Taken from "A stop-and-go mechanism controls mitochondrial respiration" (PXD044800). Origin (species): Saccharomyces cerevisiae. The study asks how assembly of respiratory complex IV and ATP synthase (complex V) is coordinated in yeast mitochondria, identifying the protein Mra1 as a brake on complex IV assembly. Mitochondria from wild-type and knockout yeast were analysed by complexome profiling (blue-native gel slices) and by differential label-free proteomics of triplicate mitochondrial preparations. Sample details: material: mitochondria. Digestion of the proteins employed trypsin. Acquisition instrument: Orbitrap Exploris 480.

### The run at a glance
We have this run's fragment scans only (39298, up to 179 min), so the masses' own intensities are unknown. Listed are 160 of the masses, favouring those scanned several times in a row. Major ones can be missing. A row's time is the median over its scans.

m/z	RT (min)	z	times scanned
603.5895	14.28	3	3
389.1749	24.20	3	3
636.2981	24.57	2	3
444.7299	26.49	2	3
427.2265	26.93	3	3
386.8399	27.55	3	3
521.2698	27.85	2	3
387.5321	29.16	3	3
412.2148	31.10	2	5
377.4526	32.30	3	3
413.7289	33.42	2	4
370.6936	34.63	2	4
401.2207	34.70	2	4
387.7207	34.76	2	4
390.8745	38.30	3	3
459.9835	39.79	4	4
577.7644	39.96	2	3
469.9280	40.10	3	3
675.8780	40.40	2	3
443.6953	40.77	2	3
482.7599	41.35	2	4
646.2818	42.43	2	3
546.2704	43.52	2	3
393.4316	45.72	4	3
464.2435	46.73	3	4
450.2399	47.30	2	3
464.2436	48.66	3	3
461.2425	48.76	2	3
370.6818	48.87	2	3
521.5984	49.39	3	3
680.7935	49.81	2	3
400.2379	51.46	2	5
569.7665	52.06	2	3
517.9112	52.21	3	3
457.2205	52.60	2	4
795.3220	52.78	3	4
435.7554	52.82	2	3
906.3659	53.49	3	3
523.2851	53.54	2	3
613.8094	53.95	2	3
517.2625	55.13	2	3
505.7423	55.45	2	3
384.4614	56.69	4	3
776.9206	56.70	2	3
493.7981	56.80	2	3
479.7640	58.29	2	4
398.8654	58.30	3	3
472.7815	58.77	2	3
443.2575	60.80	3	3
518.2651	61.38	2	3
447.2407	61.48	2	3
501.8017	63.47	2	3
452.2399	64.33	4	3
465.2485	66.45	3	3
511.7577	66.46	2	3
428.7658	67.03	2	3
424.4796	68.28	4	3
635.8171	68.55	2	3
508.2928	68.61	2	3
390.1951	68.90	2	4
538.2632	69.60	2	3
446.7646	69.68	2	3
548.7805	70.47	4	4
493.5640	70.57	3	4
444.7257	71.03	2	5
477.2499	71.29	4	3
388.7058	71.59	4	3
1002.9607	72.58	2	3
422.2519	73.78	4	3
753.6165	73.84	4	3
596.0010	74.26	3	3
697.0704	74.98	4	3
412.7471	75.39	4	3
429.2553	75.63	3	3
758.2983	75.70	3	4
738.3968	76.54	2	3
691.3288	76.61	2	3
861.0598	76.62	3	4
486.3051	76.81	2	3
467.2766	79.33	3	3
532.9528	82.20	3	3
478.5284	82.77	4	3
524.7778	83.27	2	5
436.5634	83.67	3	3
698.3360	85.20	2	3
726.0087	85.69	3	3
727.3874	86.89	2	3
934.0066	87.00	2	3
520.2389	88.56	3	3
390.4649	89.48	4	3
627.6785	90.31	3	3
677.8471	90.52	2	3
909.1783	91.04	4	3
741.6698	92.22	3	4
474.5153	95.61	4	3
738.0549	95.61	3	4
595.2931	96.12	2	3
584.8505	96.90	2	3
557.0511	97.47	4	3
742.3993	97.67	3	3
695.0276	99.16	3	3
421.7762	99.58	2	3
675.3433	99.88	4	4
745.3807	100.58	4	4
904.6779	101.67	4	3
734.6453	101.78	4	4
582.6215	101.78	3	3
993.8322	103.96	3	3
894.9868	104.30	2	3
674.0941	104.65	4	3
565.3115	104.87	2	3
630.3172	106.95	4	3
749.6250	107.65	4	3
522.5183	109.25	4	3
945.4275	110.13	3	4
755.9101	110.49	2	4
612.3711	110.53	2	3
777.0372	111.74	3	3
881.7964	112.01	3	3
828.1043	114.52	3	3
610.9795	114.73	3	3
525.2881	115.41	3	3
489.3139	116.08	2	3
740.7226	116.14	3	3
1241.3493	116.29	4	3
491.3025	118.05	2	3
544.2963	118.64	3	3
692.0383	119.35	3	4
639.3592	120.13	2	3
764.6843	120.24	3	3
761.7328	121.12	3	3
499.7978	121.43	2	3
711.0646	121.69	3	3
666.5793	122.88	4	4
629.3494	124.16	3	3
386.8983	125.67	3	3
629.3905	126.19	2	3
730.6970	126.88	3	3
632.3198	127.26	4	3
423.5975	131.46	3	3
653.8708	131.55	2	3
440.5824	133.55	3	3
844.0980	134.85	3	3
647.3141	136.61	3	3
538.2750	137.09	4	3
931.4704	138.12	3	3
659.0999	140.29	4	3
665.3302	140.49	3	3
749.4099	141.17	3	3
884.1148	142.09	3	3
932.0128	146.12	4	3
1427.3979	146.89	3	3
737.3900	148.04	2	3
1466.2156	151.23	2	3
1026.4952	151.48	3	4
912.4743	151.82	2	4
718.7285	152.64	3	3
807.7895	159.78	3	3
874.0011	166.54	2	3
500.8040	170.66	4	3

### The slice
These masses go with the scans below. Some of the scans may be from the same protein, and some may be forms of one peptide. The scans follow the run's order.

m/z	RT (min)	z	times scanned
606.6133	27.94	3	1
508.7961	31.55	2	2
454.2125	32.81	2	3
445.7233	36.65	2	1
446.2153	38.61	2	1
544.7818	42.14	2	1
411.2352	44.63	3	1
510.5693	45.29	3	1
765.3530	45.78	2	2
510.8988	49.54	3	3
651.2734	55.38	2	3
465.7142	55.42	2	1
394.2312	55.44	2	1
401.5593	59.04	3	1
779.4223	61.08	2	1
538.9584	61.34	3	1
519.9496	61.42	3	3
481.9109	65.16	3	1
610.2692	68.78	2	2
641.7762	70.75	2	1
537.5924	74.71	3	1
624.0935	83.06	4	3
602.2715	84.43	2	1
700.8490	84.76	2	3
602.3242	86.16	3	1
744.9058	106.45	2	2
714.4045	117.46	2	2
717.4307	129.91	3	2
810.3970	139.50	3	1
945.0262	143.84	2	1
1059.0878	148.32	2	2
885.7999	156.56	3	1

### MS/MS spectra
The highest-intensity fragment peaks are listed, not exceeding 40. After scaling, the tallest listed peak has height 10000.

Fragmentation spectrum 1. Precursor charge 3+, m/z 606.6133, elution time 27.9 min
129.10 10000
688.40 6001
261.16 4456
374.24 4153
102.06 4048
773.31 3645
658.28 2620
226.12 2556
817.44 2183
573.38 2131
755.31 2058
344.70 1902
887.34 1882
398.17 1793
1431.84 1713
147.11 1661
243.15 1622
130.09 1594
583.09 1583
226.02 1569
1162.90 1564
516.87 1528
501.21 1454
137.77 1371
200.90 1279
Best hit: (fo)-SGNKNEDNNEDAKLNK 90%
From: Mitochondrial inner membrane m-AAA protease component YTA12 (YTA12, P40341)
Labelled peaks: 102.06 Imm-E; 129.10 y1-18; 130.09 y1-17; 147.11 y1; 243.15 y2-18; 261.16 y2; 344.70 y6(2+); 374.24 y3; 398.17 b4-17; 573.38 y5; 658.28 b6; 688.40 y6; 755.31 b7-18; 773.31 b7; 817.44 y7; 887.34 b8

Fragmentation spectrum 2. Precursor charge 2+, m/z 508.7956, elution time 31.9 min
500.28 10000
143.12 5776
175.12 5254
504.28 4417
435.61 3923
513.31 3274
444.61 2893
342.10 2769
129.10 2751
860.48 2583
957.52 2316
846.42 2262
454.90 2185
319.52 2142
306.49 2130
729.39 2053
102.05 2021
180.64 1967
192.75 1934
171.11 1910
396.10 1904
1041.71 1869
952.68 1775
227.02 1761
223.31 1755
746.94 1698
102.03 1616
Best hit: RKIDESIR 95%
From: Mitochondrial inner membrane m-AAA protease component YTA12 (YTA12, P40341)
Labelled peaks: 102.05 Imm-E; 175.12 y1; 500.28 parent-17(2+); 504.28 y4; 513.31 b4; 729.39 b6; 860.48 y7

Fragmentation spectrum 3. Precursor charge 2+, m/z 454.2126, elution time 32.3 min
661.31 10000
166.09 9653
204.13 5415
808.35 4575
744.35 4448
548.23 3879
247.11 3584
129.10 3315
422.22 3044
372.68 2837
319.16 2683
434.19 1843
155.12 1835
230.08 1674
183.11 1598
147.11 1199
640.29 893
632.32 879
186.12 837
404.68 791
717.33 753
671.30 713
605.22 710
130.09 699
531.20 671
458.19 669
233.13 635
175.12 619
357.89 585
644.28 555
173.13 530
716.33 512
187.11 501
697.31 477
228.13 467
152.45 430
Best hit: VM(ox)LNDN(deam)GK 99%
From: Mitochondrial inner membrane m-AAA protease component YTA12 (YTA12, P40341)
Labelled peaks: 129.10 y1-18; 130.09 y1-17; 147.11 y1; 183.11 b2-64; 186.12 y2-18; 187.11 y2-17; 204.13 y2; 228.13 int(LN); 247.11 b2; 319.16 y3; 372.68 y7-64(2+); 404.68 y7(2+); 422.22 parent-64(2+); 434.19 y4; 458.19 int(LNDN(deam)); 531.20 y5-17; 548.23 y5; 640.29 b6-64; 644.28 y6-17; 661.31 y6; 697.31 b7-64; 744.35 y7-64; 808.35 y7

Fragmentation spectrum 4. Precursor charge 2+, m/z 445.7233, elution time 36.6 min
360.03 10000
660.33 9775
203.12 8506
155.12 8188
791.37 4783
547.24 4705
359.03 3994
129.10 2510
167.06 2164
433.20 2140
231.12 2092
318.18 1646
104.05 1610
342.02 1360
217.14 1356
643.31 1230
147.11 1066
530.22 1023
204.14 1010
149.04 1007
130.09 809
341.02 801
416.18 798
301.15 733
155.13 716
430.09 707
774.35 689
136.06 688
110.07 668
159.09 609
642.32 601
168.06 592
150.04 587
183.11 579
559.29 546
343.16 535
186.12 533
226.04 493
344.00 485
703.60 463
Compared with scan 3, the neutral mass is about 16.98 Da lighter. Recurring here: that scan's y1 and y2. Shifted by that mass: scan 3's y7 to 791.37.
Best hit: VMLNDNGK 99%
From: Mitochondrial inner membrane m-AAA protease component YTA12 (YTA12, P40341)
Labelled peaks: 104.05 Imm-M; 129.10 y1-18; 130.09 y1-17; 147.11 y1; 186.12 y2-18; 203.12 a2; 204.14 y2; 231.12 b2; 301.15 y3-17; 318.18 y3; 343.16 int(LND); 416.18 y4-17; 433.20 y4; 530.22 y5-17; 547.24 y5; 642.32 y6-18; 643.31 y6-17; 660.33 y6; 774.35 y7-17; 791.37 y7

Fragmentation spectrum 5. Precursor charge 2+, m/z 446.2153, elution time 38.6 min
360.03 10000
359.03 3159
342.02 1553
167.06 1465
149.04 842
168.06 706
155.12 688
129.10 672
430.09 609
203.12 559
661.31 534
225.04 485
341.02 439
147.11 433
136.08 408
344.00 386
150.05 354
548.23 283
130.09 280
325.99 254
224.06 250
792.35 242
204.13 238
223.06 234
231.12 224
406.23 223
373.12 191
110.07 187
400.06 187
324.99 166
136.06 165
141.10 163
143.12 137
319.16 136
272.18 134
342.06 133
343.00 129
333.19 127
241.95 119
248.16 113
Against scan 4, this peptide measures about 0.98 Da heavier. Shared peaks include scan 4's b2, y1 and y2. Moved by the same mass: scan 4's y3 to 319.16, y5 to 548.23, y6 to 661.31, y7 to 792.35.
Best hit: VMLNDN(deam)GK 90%
From: Mitochondrial inner membrane m-AAA protease component YTA12 (YTA12, P40341)
Labelled peaks: 129.10 y1-18; 130.09 y1-17; 147.11 y1; 203.12 a2; 204.13 y2; 231.12 b2; 319.16 y3; 548.23 y5; 661.31 y6; 792.35 y7

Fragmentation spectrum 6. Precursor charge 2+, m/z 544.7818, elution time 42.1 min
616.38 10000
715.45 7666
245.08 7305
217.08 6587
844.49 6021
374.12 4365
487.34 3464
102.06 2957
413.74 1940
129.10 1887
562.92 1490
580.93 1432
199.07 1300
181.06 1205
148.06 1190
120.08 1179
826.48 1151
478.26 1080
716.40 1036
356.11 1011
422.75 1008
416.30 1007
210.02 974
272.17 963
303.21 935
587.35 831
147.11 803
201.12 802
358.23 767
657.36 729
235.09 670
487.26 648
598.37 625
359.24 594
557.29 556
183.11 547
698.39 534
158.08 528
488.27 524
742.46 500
Best hit: DEEVEAIRK 99%
From: Mitochondrial inner membrane m-AAA protease component YTA12 (YTA12, P40341)
Labelled peaks: 102.06 Imm-E; 129.10 y1-18; 147.11 y1; 217.08 a2; 245.08 b2; 303.21 y2; 356.11 b3-18; 358.23 y6(2+); 374.12 b3; 413.74 y7-18(2+); 416.30 y3; 422.75 y7(2+); 478.26 y8-18(2+); 487.34 y4; 598.37 y5-18; 616.38 y5; 715.45 y6; 826.48 y7-18; 844.49 y7

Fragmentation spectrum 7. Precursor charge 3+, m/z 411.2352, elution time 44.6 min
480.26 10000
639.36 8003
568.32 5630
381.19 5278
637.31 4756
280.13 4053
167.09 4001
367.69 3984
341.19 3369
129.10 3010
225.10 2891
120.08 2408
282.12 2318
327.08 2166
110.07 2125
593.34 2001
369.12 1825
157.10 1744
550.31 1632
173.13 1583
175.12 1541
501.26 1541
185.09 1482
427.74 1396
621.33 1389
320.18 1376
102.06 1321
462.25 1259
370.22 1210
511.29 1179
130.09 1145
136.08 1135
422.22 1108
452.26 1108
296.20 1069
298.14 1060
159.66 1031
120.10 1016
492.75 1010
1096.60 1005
Best hit: SHGVVIAGGIH(cam)K 75%
From: Alanine--glyoxylate aminotransferase 1 (AGX1, P43567), if the peptide is right
Labelled peaks: 110.07 Imm-H; 129.10 y1-18; 130.09 y1-17; 157.10 int(GV); 225.10 b2; 282.12 b3; 320.18 y6(2+); 341.19 y2; 381.19 b4; 422.22 int(GGIH(cam)); 452.26 a5; 462.25 b5-18; 480.26 b5; 511.29 y4; 568.32 y5; 593.34 b6; 639.36 y6

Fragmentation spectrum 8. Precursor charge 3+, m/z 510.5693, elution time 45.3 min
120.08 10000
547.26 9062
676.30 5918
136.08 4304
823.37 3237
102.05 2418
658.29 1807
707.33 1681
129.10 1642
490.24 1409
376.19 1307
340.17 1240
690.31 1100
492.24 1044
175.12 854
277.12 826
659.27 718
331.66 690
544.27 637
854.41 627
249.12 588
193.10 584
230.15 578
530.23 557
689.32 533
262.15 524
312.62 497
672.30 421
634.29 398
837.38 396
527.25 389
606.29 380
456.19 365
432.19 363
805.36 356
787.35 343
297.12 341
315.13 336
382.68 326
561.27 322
Best hit: TKEQGYFEGNNSR 95%
From: Mitochondrial inner membrane m-AAA protease component YTA12 (YTA12, P40341)
Labelled peaks: 102.05 Imm-E; 120.08 Imm-F; 136.08 Imm-Y; 175.12 y1; 230.15 b2; 249.12 int(FE-28); 262.15 y2; 277.12 int(FE); 297.12 int(EQG-18); 315.13 int(EQG); 376.19 y3; 490.24 y4; 527.25 b5-17; 530.23 y5-17; 544.27 b5; 547.26 y5; 658.29 y6-18; 659.27 y6-17; 676.30 y6; 689.32 b6-18; 690.31 b6-17; 707.33 b6; 805.36 y7-18; 823.37 y7; 837.38 b7-17; 854.41 b7

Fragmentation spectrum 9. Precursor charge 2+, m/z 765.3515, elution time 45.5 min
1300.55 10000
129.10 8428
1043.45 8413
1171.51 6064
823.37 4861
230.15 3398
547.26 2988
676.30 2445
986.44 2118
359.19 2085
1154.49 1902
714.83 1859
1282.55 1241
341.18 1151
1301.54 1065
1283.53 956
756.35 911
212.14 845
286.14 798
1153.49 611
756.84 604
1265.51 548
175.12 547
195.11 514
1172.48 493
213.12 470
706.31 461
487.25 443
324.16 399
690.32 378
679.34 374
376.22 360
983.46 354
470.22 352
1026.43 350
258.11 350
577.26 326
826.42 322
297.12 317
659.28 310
The same neutral mass as scan 8, at another charge and at about the same time. Recurring here: that scan's b2, y1, y5, y6 and y7.
Best hit: TKEQGYFEGNNSR 99%
From: Mitochondrial inner membrane m-AAA protease component YTA12 (YTA12, P40341)
Labelled peaks: 175.12 y1; 212.14 b2-18; 213.12 b2-17; 230.15 b2; 341.18 b3-18; 359.19 b3; 470.22 b4-17; 487.25 b4; 547.26 y5; 577.26 y10-18(2+); 659.28 y6-17; 676.30 y6; 706.31 y12-17(2+); 714.83 y12(2+); 756.35 parent-18(2+); 756.84 parent-17(2+); 823.37 y7; 983.46 b8; 986.44 y8; 1026.43 y9-17; 1043.45 y9; 1153.49 y10-18; 1171.51 y10; 1282.55 y11-18; 1283.53 y11-17; 1300.55 y11

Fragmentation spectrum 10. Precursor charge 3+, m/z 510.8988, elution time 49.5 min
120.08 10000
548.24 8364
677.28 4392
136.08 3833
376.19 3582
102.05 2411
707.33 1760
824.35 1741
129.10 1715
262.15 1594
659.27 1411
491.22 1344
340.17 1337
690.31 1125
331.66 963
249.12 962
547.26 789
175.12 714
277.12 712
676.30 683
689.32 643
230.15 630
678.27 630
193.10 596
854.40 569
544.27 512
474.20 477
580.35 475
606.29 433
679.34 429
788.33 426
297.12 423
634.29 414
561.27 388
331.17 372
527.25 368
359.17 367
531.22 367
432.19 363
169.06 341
Relative to scan 9, this peptide measures about 0.99 Da heavier. Recurring here: that scan's b2 and y1. Moved by the same mass: that scan's y5 to 548.24, y6 to 677.28, y7 to 824.35.
Best hit: TKEQGYFEGN(deam)NSR 95%
From: Mitochondrial inner membrane m-AAA protease component YTA12 (YTA12, P40341)
Labelled peaks: 102.05 Imm-E; 120.08 Imm-F; 136.08 Imm-Y; 175.12 y1; 230.15 b2; 249.12 int(FE-28); 262.15 y2; 277.12 int(FE); 359.17 y3-17; 376.19 y3; 474.20 y4-17; 491.22 y4; 527.25 b5-17; 531.22 y5-17; 544.27 b5; 548.24 y5; 659.27 y6-18; 677.28 y6; 679.34 a6; 689.32 b6-18; 690.31 b6-17; 707.33 b6; 824.35 y7; 854.40 b7

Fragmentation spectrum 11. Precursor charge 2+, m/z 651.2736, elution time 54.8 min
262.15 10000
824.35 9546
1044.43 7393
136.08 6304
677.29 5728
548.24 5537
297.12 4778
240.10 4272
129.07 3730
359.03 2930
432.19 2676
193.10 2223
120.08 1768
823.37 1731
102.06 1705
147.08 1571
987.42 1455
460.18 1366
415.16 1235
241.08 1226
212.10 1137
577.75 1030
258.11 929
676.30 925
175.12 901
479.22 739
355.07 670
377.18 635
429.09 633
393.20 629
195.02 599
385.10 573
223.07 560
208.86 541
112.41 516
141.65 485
Against scan 10, this peptide measures about 229.14 Da lighter. Recurring here: that scan's y1, y2, y5, y6 and y7.
Best hit: EQGYFEGNN(deam)SR 95%
From: Mitochondrial inner membrane m-AAA protease component YTA12 (YTA12, P40341)
Labelled peaks: 102.06 a1; 120.08 Imm-F; 136.08 Imm-Y; 175.12 y1; 240.10 b2-18; 241.08 b2-17; 258.11 b2; 262.15 y2; 297.12 b3-18; 460.18 b4-18; 548.24 y5; 577.75 y10-18(2+); 677.29 y6; 824.35 y7; 987.42 y8; 1044.43 y9

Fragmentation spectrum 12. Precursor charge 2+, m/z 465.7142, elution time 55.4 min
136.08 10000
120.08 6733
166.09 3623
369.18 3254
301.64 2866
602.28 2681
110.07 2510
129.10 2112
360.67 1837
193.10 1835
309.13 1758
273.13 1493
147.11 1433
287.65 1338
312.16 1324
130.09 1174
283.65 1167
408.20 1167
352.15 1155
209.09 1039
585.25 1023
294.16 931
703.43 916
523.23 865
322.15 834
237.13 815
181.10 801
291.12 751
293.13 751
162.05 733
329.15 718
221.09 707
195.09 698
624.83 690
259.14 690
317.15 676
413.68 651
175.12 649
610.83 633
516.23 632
Best hit: NGHVHGYF 95%
From: Alanine--glyoxylate aminotransferase 1 (AGX1, P43567)
Labelled peaks: 110.07 Imm-H; 120.08 Imm-F; 136.08 Imm-Y; 166.09 y1; 193.10 int(GY-28); 195.09 int(GH); 221.09 int(GY); 237.13 int(HV); 273.13 b5(2+); 291.12 b3-18; 293.13 b6-17(2+); 294.16 int(GHV); 301.64 b6(2+); 309.13 b3; 329.15 y2; 408.20 b4; 523.23 y4; 585.25 b6-17; 602.28 b6

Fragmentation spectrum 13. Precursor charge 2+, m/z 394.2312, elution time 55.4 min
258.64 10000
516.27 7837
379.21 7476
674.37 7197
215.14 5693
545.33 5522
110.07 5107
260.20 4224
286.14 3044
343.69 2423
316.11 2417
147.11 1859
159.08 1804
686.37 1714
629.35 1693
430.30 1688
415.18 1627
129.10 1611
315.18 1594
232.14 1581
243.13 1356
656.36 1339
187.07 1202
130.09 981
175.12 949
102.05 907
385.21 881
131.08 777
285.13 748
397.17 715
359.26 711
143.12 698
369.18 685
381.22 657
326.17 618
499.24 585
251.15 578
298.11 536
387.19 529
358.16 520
Best hit: LEDAVLK 99%
From: Mitochondrial inner membrane m-AAA protease component YTA12 (YTA12, P40341)
Labelled peaks: 102.05 Imm-E; 129.10 y1-18; 130.09 y1-17; 147.11 y1; 215.14 a2; 243.13 b2; 260.20 y2; 286.14 int(DAV); 298.11 int(EDA-18); 316.11 int(EDA); 358.16 b3; 359.26 y3; 415.18 int(EDAV); 430.30 y4; 545.33 y5; 656.36 y6-18; 674.37 y6
Likely interfering peptide: TGLHFGR, charge 2, m/z 394.21; its peaks: 159.08 b2; 175.12 y1; 232.14 y2; 379.21 y3; 516.27 y4; 629.35 y5; 686.37 y6

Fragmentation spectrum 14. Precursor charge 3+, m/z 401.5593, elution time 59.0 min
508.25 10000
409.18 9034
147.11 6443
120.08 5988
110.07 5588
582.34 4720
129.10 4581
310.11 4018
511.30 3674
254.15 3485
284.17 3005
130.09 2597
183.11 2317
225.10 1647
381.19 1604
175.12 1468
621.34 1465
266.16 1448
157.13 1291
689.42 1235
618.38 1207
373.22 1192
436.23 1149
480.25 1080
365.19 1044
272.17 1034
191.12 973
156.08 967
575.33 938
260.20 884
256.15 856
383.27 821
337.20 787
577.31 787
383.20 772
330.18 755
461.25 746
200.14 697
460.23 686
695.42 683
Best hit: (fo)-SHGVVIAGGIHK 75%
From: Alanine--glyoxylate aminotransferase 1 (AGX1, P43567), if the peptide is right
Labelled peaks: 110.07 Imm-H; 129.10 y1-18; 130.09 y1-17; 147.11 y1; 225.10 a2; 256.15 y5(2+); 266.16 y2-18; 284.17 y2; 310.11 b3; 365.19 int(GGIH); 381.19 a4; 383.27 int(VVIA); 409.18 b4; 480.25 a5; 508.25 b5; 511.30 y5; 582.34 y6; 621.34 b6; 695.42 y7

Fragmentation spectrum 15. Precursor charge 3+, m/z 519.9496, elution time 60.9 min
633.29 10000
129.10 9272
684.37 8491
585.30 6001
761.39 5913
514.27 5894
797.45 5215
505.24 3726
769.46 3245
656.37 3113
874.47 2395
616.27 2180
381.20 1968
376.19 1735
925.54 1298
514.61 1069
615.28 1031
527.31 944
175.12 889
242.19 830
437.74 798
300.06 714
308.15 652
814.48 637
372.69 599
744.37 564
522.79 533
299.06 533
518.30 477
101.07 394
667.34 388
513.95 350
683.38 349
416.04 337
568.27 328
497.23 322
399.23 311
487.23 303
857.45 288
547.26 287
Best hit: RLEDAVLKQESNR 99%
From: Mitochondrial inner membrane m-AAA protease component YTA12 (YTA12, P40341)
Labelled peaks: 101.07 Imm-Q; 175.12 y1; 242.19 int(LK); 308.15 y5-18(2+); 372.69 y6-17(2+); 376.19 y3; 381.20 y6(2+); 399.23 b3; 437.74 y7(2+); 487.23 y4-18; 497.23 b4-17; 505.24 y4; 513.95 parent-18(3+); 514.27 b4; 518.30 b9-18(2+); 522.79 y9(2+); 527.31 b9(2+); 568.27 b5-17; 585.30 b5; 615.28 y5-18; 616.27 y5-17; 633.29 y5; 656.37 a6; 667.34 b6-17; 684.37 b6; 744.37 y6-17; 761.39 y6; 769.46 a7; 797.45 b7; 857.45 y7-17; 874.47 y7; 925.54 b8

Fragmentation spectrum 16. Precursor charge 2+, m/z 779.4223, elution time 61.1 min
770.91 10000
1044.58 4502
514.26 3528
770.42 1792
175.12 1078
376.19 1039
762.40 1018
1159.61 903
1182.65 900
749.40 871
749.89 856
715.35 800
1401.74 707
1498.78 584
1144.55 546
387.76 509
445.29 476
The same neutral mass as scan 15, in a different charge state and at about the same time. The peaks in common include that scan's b4, y1 and y3.
Best hit: RLEDAVLKQESNR 90%
From: Mitochondrial inner membrane m-AAA protease component YTA12 (YTA12, P40341)
Labelled peaks: 175.12 y1; 376.19 y3; 514.26 b4; 770.42 parent-18(2+); 770.91 parent-17(2+); 1044.58 y9; 1159.61 y10; 1182.65 b10; 1401.74 y12

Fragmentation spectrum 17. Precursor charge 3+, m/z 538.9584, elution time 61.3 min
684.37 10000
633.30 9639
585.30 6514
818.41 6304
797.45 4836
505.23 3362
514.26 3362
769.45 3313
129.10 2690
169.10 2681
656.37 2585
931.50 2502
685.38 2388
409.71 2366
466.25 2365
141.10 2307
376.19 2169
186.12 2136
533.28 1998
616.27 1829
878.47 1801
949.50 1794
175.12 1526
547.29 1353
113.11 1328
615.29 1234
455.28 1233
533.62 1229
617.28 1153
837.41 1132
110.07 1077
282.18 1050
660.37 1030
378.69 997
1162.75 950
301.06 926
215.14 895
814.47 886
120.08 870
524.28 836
Compared with scan 16, the neutral mass is about 57.02 Da heavier. The peaks in common include that scan's b4, y1 and y3.
Best hit: RLEDAVLK(cam)QESNR 90%
From: Mitochondrial inner membrane m-AAA protease component YTA12 (YTA12, P40341)
Labelled peaks: 175.12 y1; 376.19 y3; 409.71 y6(2+); 466.25 y7(2+); 505.23 y4; 514.26 b4; 533.28 parent-17(3+); 585.30 b5; 615.29 y5-18; 616.27 y5-17; 633.30 y5; 656.37 a6; 684.37 b6; 769.45 a7; 797.45 b7; 818.41 y6; 931.50 y7

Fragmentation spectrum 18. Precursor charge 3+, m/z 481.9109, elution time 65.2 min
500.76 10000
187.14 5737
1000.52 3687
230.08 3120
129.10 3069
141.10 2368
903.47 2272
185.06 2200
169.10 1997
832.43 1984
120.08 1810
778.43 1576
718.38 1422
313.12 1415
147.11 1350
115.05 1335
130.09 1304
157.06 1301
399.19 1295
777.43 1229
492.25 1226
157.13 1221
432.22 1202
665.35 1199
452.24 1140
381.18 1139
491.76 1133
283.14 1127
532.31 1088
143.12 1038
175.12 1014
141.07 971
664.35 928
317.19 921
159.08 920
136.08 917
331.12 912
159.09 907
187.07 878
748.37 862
Best hit: NN(deam)TIPANWKEQK 85%; or N(deam)NTIPANWKEQK 10%
From: Mitochondrial inner membrane m-AAA protease component YTA12 (YTA12, P40341)
Labelled peaks under the best match: 129.10 y1-18; 130.09 y1-17; 141.10 int(PA-28); 147.11 y1; 159.09 Imm-W; 169.10 int(PA); 230.08 b2; 283.14 int(PAN); 313.12 b3-18; 331.12 b3; 452.24 y7(2+); 491.76 y8-18(2+); 492.25 y8-17(2+); 500.76 y8(2+); 532.31 y4; 665.35 y11(2+); 718.38 y5; 832.43 y6; 903.47 y7; 1000.52 y8

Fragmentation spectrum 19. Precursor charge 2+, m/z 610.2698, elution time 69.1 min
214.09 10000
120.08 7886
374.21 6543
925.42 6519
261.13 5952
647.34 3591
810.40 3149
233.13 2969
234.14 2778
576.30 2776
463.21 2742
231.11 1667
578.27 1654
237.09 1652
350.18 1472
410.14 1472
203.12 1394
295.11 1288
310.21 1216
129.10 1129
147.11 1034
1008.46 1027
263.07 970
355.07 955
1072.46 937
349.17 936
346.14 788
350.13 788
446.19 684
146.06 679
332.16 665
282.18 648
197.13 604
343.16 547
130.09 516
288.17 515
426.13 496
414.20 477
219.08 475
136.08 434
Best hit: FM(ox)DYALNDSK 99%
From: Alanine--glyoxylate aminotransferase 1 (AGX1, P43567)
Labelled peaks: 120.08 Imm-F; 129.10 y1-18; 130.09 y1-17; 136.08 Imm-Y; 147.11 y1; 231.11 b2-64; 234.14 y2; 263.07 int(M(ox)D); 295.11 b2; 343.16 int(LND); 346.14 b3-64; 349.17 y3; 350.13 int(DYA); 410.14 b3; 414.20 int(ALND); 426.13 int(M(ox)DY); 446.19 y4-17; 463.21 y4; 576.30 y5; 578.27 parent-64(2+); 647.34 y6; 810.40 y7; 925.42 y8; 1008.46 y9-64; 1072.46 y9

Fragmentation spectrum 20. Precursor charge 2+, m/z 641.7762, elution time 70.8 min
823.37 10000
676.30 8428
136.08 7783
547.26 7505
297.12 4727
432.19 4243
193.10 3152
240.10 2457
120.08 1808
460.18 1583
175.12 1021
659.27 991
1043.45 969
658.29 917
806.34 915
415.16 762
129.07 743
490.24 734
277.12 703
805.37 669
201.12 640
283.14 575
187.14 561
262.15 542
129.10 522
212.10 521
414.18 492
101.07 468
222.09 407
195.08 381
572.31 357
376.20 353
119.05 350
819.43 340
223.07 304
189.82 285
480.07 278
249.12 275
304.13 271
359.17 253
Relative to scan 8, this peptide measures about 247.15 Da lighter. Shared peaks include that scan's y1, y2, y3, y4, y5, y6 and y7. Moved by the same mass: that scan's b5 to 297.12 (b3 here), b6 to 460.18 (b4 here).
Best hit: (pyro)-EQGYFEGNNSR 75%
From: Mitochondrial inner membrane m-AAA protease component YTA12 (YTA12, P40341), if the peptide is right
Labelled peaks: 101.07 Imm-Q; 120.08 Imm-F; 136.08 Imm-Y; 175.12 y1; 212.10 a2; 222.09 b2-18; 223.07 b2-17; 240.10 b2; 249.12 int(FE-28); 262.15 y2; 277.12 int(FE); 297.12 b3; 359.17 y3-17; 376.20 y3; 415.16 int(EGNN); 432.19 a4; 460.18 b4; 490.24 y4; 547.26 y5; 658.29 y6-18; 659.27 y6-17; 676.30 y6; 805.37 y7-18; 806.34 y7-17; 823.37 y7; 1043.45 y9

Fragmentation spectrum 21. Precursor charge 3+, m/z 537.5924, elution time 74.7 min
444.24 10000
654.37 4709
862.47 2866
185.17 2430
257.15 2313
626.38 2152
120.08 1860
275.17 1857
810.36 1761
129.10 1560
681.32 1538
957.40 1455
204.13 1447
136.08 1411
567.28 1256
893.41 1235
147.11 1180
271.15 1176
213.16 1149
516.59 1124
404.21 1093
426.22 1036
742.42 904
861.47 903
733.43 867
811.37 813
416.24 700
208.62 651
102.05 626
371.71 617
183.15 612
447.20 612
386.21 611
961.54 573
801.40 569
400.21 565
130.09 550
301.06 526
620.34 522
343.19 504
Best hit: RWTPIM(ox)ENYEAGK 99%
From: Alanine--glyoxylate aminotransferase 1 (AGX1, P43567)
Labelled peaks: 102.05 Imm-E; 129.10 y1-18; 130.09 y1-17; 136.08 Imm-Y; 147.11 y1; 204.13 y2; 271.15 b4(2+); 275.17 y3; 343.19 b2; 386.21 y4-18; 404.21 y4; 416.24 a3; 426.22 b3-18; 444.24 b3; 567.28 y5; 626.38 a5; 654.37 b5; 681.32 y6; 801.40 b6; 810.36 y7; 893.41 y8-64; 957.40 y8

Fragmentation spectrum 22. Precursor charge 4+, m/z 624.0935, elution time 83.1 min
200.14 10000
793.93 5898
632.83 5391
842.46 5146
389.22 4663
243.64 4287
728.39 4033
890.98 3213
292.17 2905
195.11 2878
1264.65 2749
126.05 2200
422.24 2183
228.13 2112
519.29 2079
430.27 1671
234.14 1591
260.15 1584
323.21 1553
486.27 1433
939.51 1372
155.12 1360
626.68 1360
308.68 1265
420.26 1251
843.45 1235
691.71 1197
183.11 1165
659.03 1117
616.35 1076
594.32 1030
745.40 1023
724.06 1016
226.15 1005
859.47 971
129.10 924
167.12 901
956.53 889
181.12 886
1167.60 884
Best hit: NIPPPPPPPPPKPPLNDPSNPVSK 99%
From: Mitochondrial inner membrane m-AAA protease component YTA12 (YTA12, P40341)
Labelled peaks: 129.10 y1-18; 167.12 int(PP-28); 195.11 int(PP); 200.14 a2; 226.15 int(PK); 228.13 b2; 234.14 y2; 292.17 int(PPP); 323.21 int(PPK); 389.22 int(PPPP); 420.26 int(PPPK); 422.24 b4; 430.27 y4; 486.27 int(PPPPP); 519.29 b5; 594.32 y17(3+); 616.35 b6; 626.68 y18(3+); 632.83 y12(2+); 659.03 y19(3+); 728.39 y7; 745.40 y14(2+); 793.93 y15(2+); 842.46 y16(2+); 890.98 y17(2+); 939.51 y18(2+); 1167.60 y11; 1264.65 y12

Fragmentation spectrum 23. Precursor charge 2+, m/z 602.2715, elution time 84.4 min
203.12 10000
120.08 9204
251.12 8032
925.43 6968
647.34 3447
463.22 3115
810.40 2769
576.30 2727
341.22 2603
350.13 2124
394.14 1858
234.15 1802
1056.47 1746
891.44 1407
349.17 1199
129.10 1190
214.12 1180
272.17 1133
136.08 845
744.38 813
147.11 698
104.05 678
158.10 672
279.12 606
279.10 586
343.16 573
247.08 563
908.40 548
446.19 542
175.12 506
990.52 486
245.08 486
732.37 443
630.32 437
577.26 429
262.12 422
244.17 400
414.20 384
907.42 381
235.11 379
Against scan 19, the neutral mass is about 16.00 Da lighter. The peaks in common include scan 19's y1, y2, y3, y4, y5, y6, y7 and y8. Moved by the same mass: scan 19's b2 to 279.12, b3 to 394.14, y9 to 1056.47.
Best hit: FMDYALNDSK 99%
From: Alanine--glyoxylate aminotransferase 1 (AGX1, P43567)
Labelled peaks: 104.05 Imm-M; 120.08 Imm-F; 129.10 y1-18; 136.08 Imm-Y; 147.11 y1; 234.15 y2; 235.11 int(YA); 247.08 int(MD); 251.12 a2; 279.10 int(DY); 279.12 b2; 343.16 int(LND); 349.17 y3; 350.13 int(DYA); 394.14 b3; 414.20 int(ALND); 446.19 y4-17; 463.22 y4; 576.30 y5; 630.32 y6-17; 647.34 y6; 810.40 y7; 907.42 y8-18; 908.40 y8-17; 925.43 y8; 1056.47 y9

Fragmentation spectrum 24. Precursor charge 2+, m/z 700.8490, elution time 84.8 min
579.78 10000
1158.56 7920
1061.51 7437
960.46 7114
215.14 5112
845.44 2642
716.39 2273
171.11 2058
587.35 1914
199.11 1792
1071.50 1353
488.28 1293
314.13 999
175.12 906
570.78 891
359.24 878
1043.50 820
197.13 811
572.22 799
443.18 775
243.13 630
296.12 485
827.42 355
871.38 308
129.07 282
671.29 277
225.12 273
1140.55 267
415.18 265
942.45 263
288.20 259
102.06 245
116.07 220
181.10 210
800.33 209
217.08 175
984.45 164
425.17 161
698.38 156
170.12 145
Best hit: EIPTDEEVEAIR 99%
From: Mitochondrial inner membrane m-AAA protease component YTA12 (YTA12, P40341)
Labelled peaks: 102.06 a1; 171.11 int(PT-28); 175.12 y1; 181.10 int(PT-18); 199.11 int(PT); 215.14 a2; 217.08 int(TD); 225.12 b2-18; 243.13 b2; 288.20 y2; 296.12 int(PTD-18); 314.13 int(PTD); 359.24 y3; 443.18 int(PTDE); 488.28 y4; 570.78 y10-18(2+); 572.22 int(PTDEE); 579.78 y10(2+); 587.35 y5; 671.29 int(PTDEEV); 698.38 y6-18; 716.39 y6; 845.44 y7; 942.45 y8-18; 960.46 y8; 1043.50 y9-18; 1061.51 y9; 1140.55 y10-18; 1158.56 y10

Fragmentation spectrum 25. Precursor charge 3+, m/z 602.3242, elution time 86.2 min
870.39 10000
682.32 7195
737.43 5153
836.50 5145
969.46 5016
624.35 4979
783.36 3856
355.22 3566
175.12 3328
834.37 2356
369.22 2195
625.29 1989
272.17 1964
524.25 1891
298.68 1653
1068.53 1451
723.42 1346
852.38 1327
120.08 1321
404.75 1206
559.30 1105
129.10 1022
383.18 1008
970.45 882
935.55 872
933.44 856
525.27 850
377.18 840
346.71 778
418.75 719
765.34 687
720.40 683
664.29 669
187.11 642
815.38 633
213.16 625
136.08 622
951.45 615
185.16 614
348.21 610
Best hit: APNKNVLVVSTGTFSDR 99%
From: Alanine--glyoxylate aminotransferase 1 (AGX1, P43567)
Labelled peaks: 120.08 Imm-F; 175.12 y1; 185.16 int(VL-28); 187.11 int(VS); 213.16 int(VL); 369.22 b7(2+); 377.18 y3; 383.18 y7-18(2+); 418.75 b8(2+); 524.25 y4; 624.35 b6; 682.32 y6; 720.40 b7-17; 737.43 b7; 765.34 y7-18; 783.36 y7; 836.50 b8; 870.39 y8; 951.45 y9-18; 969.46 y9; 1068.53 y10

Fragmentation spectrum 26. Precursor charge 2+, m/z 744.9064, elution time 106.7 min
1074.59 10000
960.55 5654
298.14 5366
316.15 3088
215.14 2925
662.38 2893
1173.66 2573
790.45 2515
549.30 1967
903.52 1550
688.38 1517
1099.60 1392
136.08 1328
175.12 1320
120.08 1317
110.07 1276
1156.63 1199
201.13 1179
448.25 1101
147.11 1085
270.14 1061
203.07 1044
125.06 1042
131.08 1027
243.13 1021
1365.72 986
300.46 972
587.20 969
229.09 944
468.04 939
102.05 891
Best hit: DSLVNGLQLTSVSR 99%
From: Alanine--glyoxylate aminotransferase 1 (AGX1, P43567)
Labelled peaks: 175.12 y1; 203.07 b2; 215.14 int(LT); 298.14 b3-18; 316.15 b3; 448.25 y4; 549.30 y5; 662.38 y6; 790.45 y7; 903.52 y8; 960.55 y9; 1074.59 y10; 1156.63 y11-17; 1173.66 y11

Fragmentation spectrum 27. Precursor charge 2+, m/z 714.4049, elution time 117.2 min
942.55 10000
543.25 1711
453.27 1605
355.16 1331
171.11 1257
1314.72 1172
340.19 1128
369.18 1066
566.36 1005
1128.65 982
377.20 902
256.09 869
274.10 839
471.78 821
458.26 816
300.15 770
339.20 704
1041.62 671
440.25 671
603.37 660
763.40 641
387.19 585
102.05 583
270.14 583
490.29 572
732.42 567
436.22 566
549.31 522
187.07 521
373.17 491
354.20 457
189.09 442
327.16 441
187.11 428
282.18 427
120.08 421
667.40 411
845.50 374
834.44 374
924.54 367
Best hit: IGESVPLELITEK 99%
From: Alanine--glyoxylate aminotransferase 1 (AGX1, P43567)
Labelled peaks: 102.05 Imm-E; 171.11 b2; 187.07 int(GE); 187.11 int(SV); 256.09 int(GES-18); 274.10 int(GES); 300.15 b3; 340.19 int(PLE); 369.18 b4-18; 373.17 int(GESV); 377.20 y3; 387.19 b4; 453.27 int(PLEL); 471.78 y8(2+); 490.29 y4; 566.36 int(PLELI); 603.37 y5; 667.40 int(PLELIT); 732.42 y6; 845.50 y7; 924.54 y8-18; 942.55 y8; 1041.62 y9; 1128.65 y10; 1314.72 y12

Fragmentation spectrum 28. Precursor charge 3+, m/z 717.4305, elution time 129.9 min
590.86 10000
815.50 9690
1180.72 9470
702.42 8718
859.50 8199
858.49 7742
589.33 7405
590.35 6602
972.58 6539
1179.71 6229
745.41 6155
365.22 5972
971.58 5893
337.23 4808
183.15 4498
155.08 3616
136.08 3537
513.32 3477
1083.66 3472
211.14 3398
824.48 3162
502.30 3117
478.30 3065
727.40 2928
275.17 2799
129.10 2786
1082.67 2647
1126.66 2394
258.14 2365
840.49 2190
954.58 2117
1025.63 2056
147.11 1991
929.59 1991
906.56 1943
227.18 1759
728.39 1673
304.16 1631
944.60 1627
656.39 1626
Best hit: TKSVDTLLIPGPIILSGAVQK 99%
From: Alanine--glyoxylate aminotransferase 1 (AGX1, P43567)
Labelled peaks: 129.10 y1-18; 147.11 y1; 155.08 int(PG); 183.15 int(IP-28); 211.14 int(IP); 258.14 y2-17; 275.17 y2; 365.22 int(IPGP); 478.30 int(PGPII); 502.30 y5; 513.32 y10(2+); 589.33 y6; 590.35 y12(2+); 702.42 y7; 727.40 b7-18; 728.39 b7-17; 745.41 b7; 815.50 y8; 840.49 b8-18; 858.49 b8; 859.50 y17-17(2+); 971.58 b9; 972.58 b9 13C; 1025.63 y10; 1082.67 y11; 1179.71 y12

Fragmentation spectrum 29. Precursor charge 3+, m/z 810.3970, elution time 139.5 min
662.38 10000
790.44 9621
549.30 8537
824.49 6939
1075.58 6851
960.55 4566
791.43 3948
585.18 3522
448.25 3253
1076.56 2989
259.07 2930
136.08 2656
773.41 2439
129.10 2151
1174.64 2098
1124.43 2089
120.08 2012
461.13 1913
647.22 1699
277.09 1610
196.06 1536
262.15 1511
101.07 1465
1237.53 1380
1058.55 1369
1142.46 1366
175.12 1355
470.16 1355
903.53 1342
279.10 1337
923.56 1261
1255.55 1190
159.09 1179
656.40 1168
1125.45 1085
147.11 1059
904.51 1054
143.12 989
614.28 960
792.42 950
Compared with scan 26, the neutral mass is about 940.37 Da heavier. Shared peaks include that scan's y1, y4, y5, y6, y7, y8 and y9.
Best hit: EM(ox)SDWFKDSLVN(deam)GLQLTSVSR 99%
From: Alanine--glyoxylate aminotransferase 1 (AGX1, P43567)
Labelled peaks: 101.07 Imm-Q; 120.08 Imm-F; 159.09 Imm-W; 175.12 y1; 259.07 b2-18; 262.15 y2; 277.09 b2; 448.25 y4; 461.13 b4-18; 549.30 y5; 647.22 b5-18; 662.38 y6; 773.41 y7-17; 790.44 y7; 903.53 y8; 960.55 y9; 1058.55 y10-17; 1075.58 y10; 1124.43 b9-18; 1142.46 b9; 1174.64 y11; 1237.53 b10-18; 1255.55 b10

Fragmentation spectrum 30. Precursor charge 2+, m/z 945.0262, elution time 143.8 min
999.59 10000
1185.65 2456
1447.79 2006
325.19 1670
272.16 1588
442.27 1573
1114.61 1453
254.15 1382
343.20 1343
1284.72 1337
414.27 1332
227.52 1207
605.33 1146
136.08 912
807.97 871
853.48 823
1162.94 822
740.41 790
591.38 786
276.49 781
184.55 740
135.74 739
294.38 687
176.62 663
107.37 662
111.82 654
Best hit: GLTAVYVADPPDVIAFLK 90%
From: Alanine--glyoxylate aminotransferase 1 (AGX1, P43567)
Labelled peaks: 136.08 Imm-Y; 254.15 b3-18; 272.16 b3; 325.19 b4-18; 343.20 b4; 414.27 a5; 442.27 b5; 591.38 y5; 605.33 b6; 999.59 y9; 1114.61 y10; 1185.65 y11; 1284.72 y12; 1447.79 y13

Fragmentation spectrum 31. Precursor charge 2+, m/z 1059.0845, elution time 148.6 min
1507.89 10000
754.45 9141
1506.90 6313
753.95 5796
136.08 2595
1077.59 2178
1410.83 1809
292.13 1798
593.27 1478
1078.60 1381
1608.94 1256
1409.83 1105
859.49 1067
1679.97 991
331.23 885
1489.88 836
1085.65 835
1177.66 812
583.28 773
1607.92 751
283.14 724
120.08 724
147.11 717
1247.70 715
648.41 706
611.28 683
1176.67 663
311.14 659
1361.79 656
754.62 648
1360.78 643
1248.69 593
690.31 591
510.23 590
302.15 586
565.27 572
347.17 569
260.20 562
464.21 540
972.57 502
Best hit: GAYFATPPVQLINSLDVALK 99%
From: Alanine--glyoxylate aminotransferase 1 (AGX1, P43567)
Labelled peaks: 120.08 Imm-F; 136.08 Imm-Y; 147.11 y1; 260.20 y2; 283.14 int(YF-28); 292.13 b3; 311.14 int(YF); 331.23 y3; 510.23 b5; 593.27 b6-18; 611.28 b6; 648.41 int(PPVQLI); 753.95 y14(2+); 754.45 y14(2+) 13C; 859.49 y8; 972.57 y9; 1085.65 y10; 1409.83 y13; 1410.83 y13 13C; 1489.88 y14-17; 1506.90 y14; 1507.89 y14 13C; 1607.92 y15

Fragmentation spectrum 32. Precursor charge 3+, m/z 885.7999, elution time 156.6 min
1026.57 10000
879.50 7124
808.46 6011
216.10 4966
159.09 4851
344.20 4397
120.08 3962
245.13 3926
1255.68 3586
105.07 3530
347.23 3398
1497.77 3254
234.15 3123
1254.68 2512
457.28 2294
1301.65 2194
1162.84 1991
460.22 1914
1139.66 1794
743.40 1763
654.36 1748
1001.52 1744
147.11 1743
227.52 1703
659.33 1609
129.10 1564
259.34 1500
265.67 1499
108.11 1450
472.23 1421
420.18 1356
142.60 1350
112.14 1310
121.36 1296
Best hit: SQPFVLAGSGTLGWDIFASNFILSK 99%
From: Alanine--glyoxylate aminotransferase 1 (AGX1, P43567)
Labelled peaks: 120.08 Imm-F; 129.10 y1-18; 147.11 y1; 159.09 Imm-W; 216.10 b2; 234.15 y2; 245.13 int(PF); 344.20 int(PFV); 347.23 y3; 457.28 int(PFVL); 460.22 b4; 654.36 b6-18; 743.40 b7; 808.46 y7; 879.50 y8; 1026.57 y9; 1139.66 y10; 1254.68 y11; 1255.68 y11 13C; 1497.77 y13

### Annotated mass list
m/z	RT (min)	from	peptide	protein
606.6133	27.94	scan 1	(fo)-SGNKNEDNNEDAKLNK	YTA12
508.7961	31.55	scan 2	RKIDESIR	YTA12
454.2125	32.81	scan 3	VM(ox)LNDN(deam)GK	YTA12
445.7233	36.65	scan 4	VMLNDNGK	YTA12
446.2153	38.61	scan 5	VMLNDN(deam)GK	YTA12
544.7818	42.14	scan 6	DEEVEAIRK	YTA12
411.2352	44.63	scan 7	SHGVVIAGGIH(cam)K (uncertain)	AGX1, if the peptide is right
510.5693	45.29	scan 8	TKEQGYFEGNNSR	YTA12
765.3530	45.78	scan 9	TKEQGYFEGNNSR	YTA12
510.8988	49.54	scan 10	TKEQGYFEGN(deam)NSR	YTA12
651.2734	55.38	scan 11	EQGYFEGNN(deam)SR	YTA12
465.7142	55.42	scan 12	NGHVHGYF	AGX1
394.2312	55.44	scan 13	LEDAVLK	YTA12
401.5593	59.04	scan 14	(fo)-SHGVVIAGGIHK (uncertain)	AGX1, if the peptide is right
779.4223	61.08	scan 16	RLEDAVLKQESNR	YTA12
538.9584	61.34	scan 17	RLEDAVLK(cam)QESNR	YTA12
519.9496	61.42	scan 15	RLEDAVLKQESNR	YTA12
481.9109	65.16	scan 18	NN(deam)TIPANWKEQK (site uncertain)	YTA12
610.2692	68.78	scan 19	FM(ox)DYALNDSK	AGX1
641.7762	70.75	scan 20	(pyro)-EQGYFEGNNSR (uncertain)	YTA12, if the peptide is right
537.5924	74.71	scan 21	RWTPIM(ox)ENYEAGK	AGX1
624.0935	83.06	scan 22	NIPPPPPPPPPKPPLNDPSNPVSK	YTA12
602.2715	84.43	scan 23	FMDYALNDSK	AGX1
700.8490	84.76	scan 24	EIPTDEEVEAIR	YTA12
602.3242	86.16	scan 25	APNKNVLVVSTGTFSDR	AGX1
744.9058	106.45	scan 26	DSLVNGLQLTSVSR	AGX1
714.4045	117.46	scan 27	IGESVPLELITEK	AGX1
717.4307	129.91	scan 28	TKSVDTLLIPGPIILSGAVQK	AGX1
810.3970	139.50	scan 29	EM(ox)SDWFKDSLVN(deam)GLQLTSVSR	AGX1
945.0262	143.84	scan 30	GLTAVYVADPPDVIAFLK	AGX1
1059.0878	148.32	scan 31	GAYFATPPVQLINSLDVALK	AGX1
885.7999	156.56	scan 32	SQPFVLAGSGTLGWDIFASNFILSK	AGX1

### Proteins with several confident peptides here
- Scans 1, 2, 3, 4, 5, 6, 8, 9, 10, 11, 13, 15, 16, 17, 18, 22 and 24: 11 peptides of Mitochondrial inner membrane m-AAA protease component YTA12 (YTA12, P40341). These scans cover residues 47-75, 86-118, 140-176 and 234-241 of its 825 residues. Scan 20 may belong here too.
- Scans 12, 19, 21, 23, 25, 26, 27, 28, 29, 30, 31 and 32: 11 peptides of Alanine--glyoxylate aminotransferase 1 (AGX1, P43567). These scans cover residues 2-22, 59-100, 120-132, 218-235, 240-272, 288-308 and 317-334 of its 385 residues. Scans 7 and 14 may belong here too.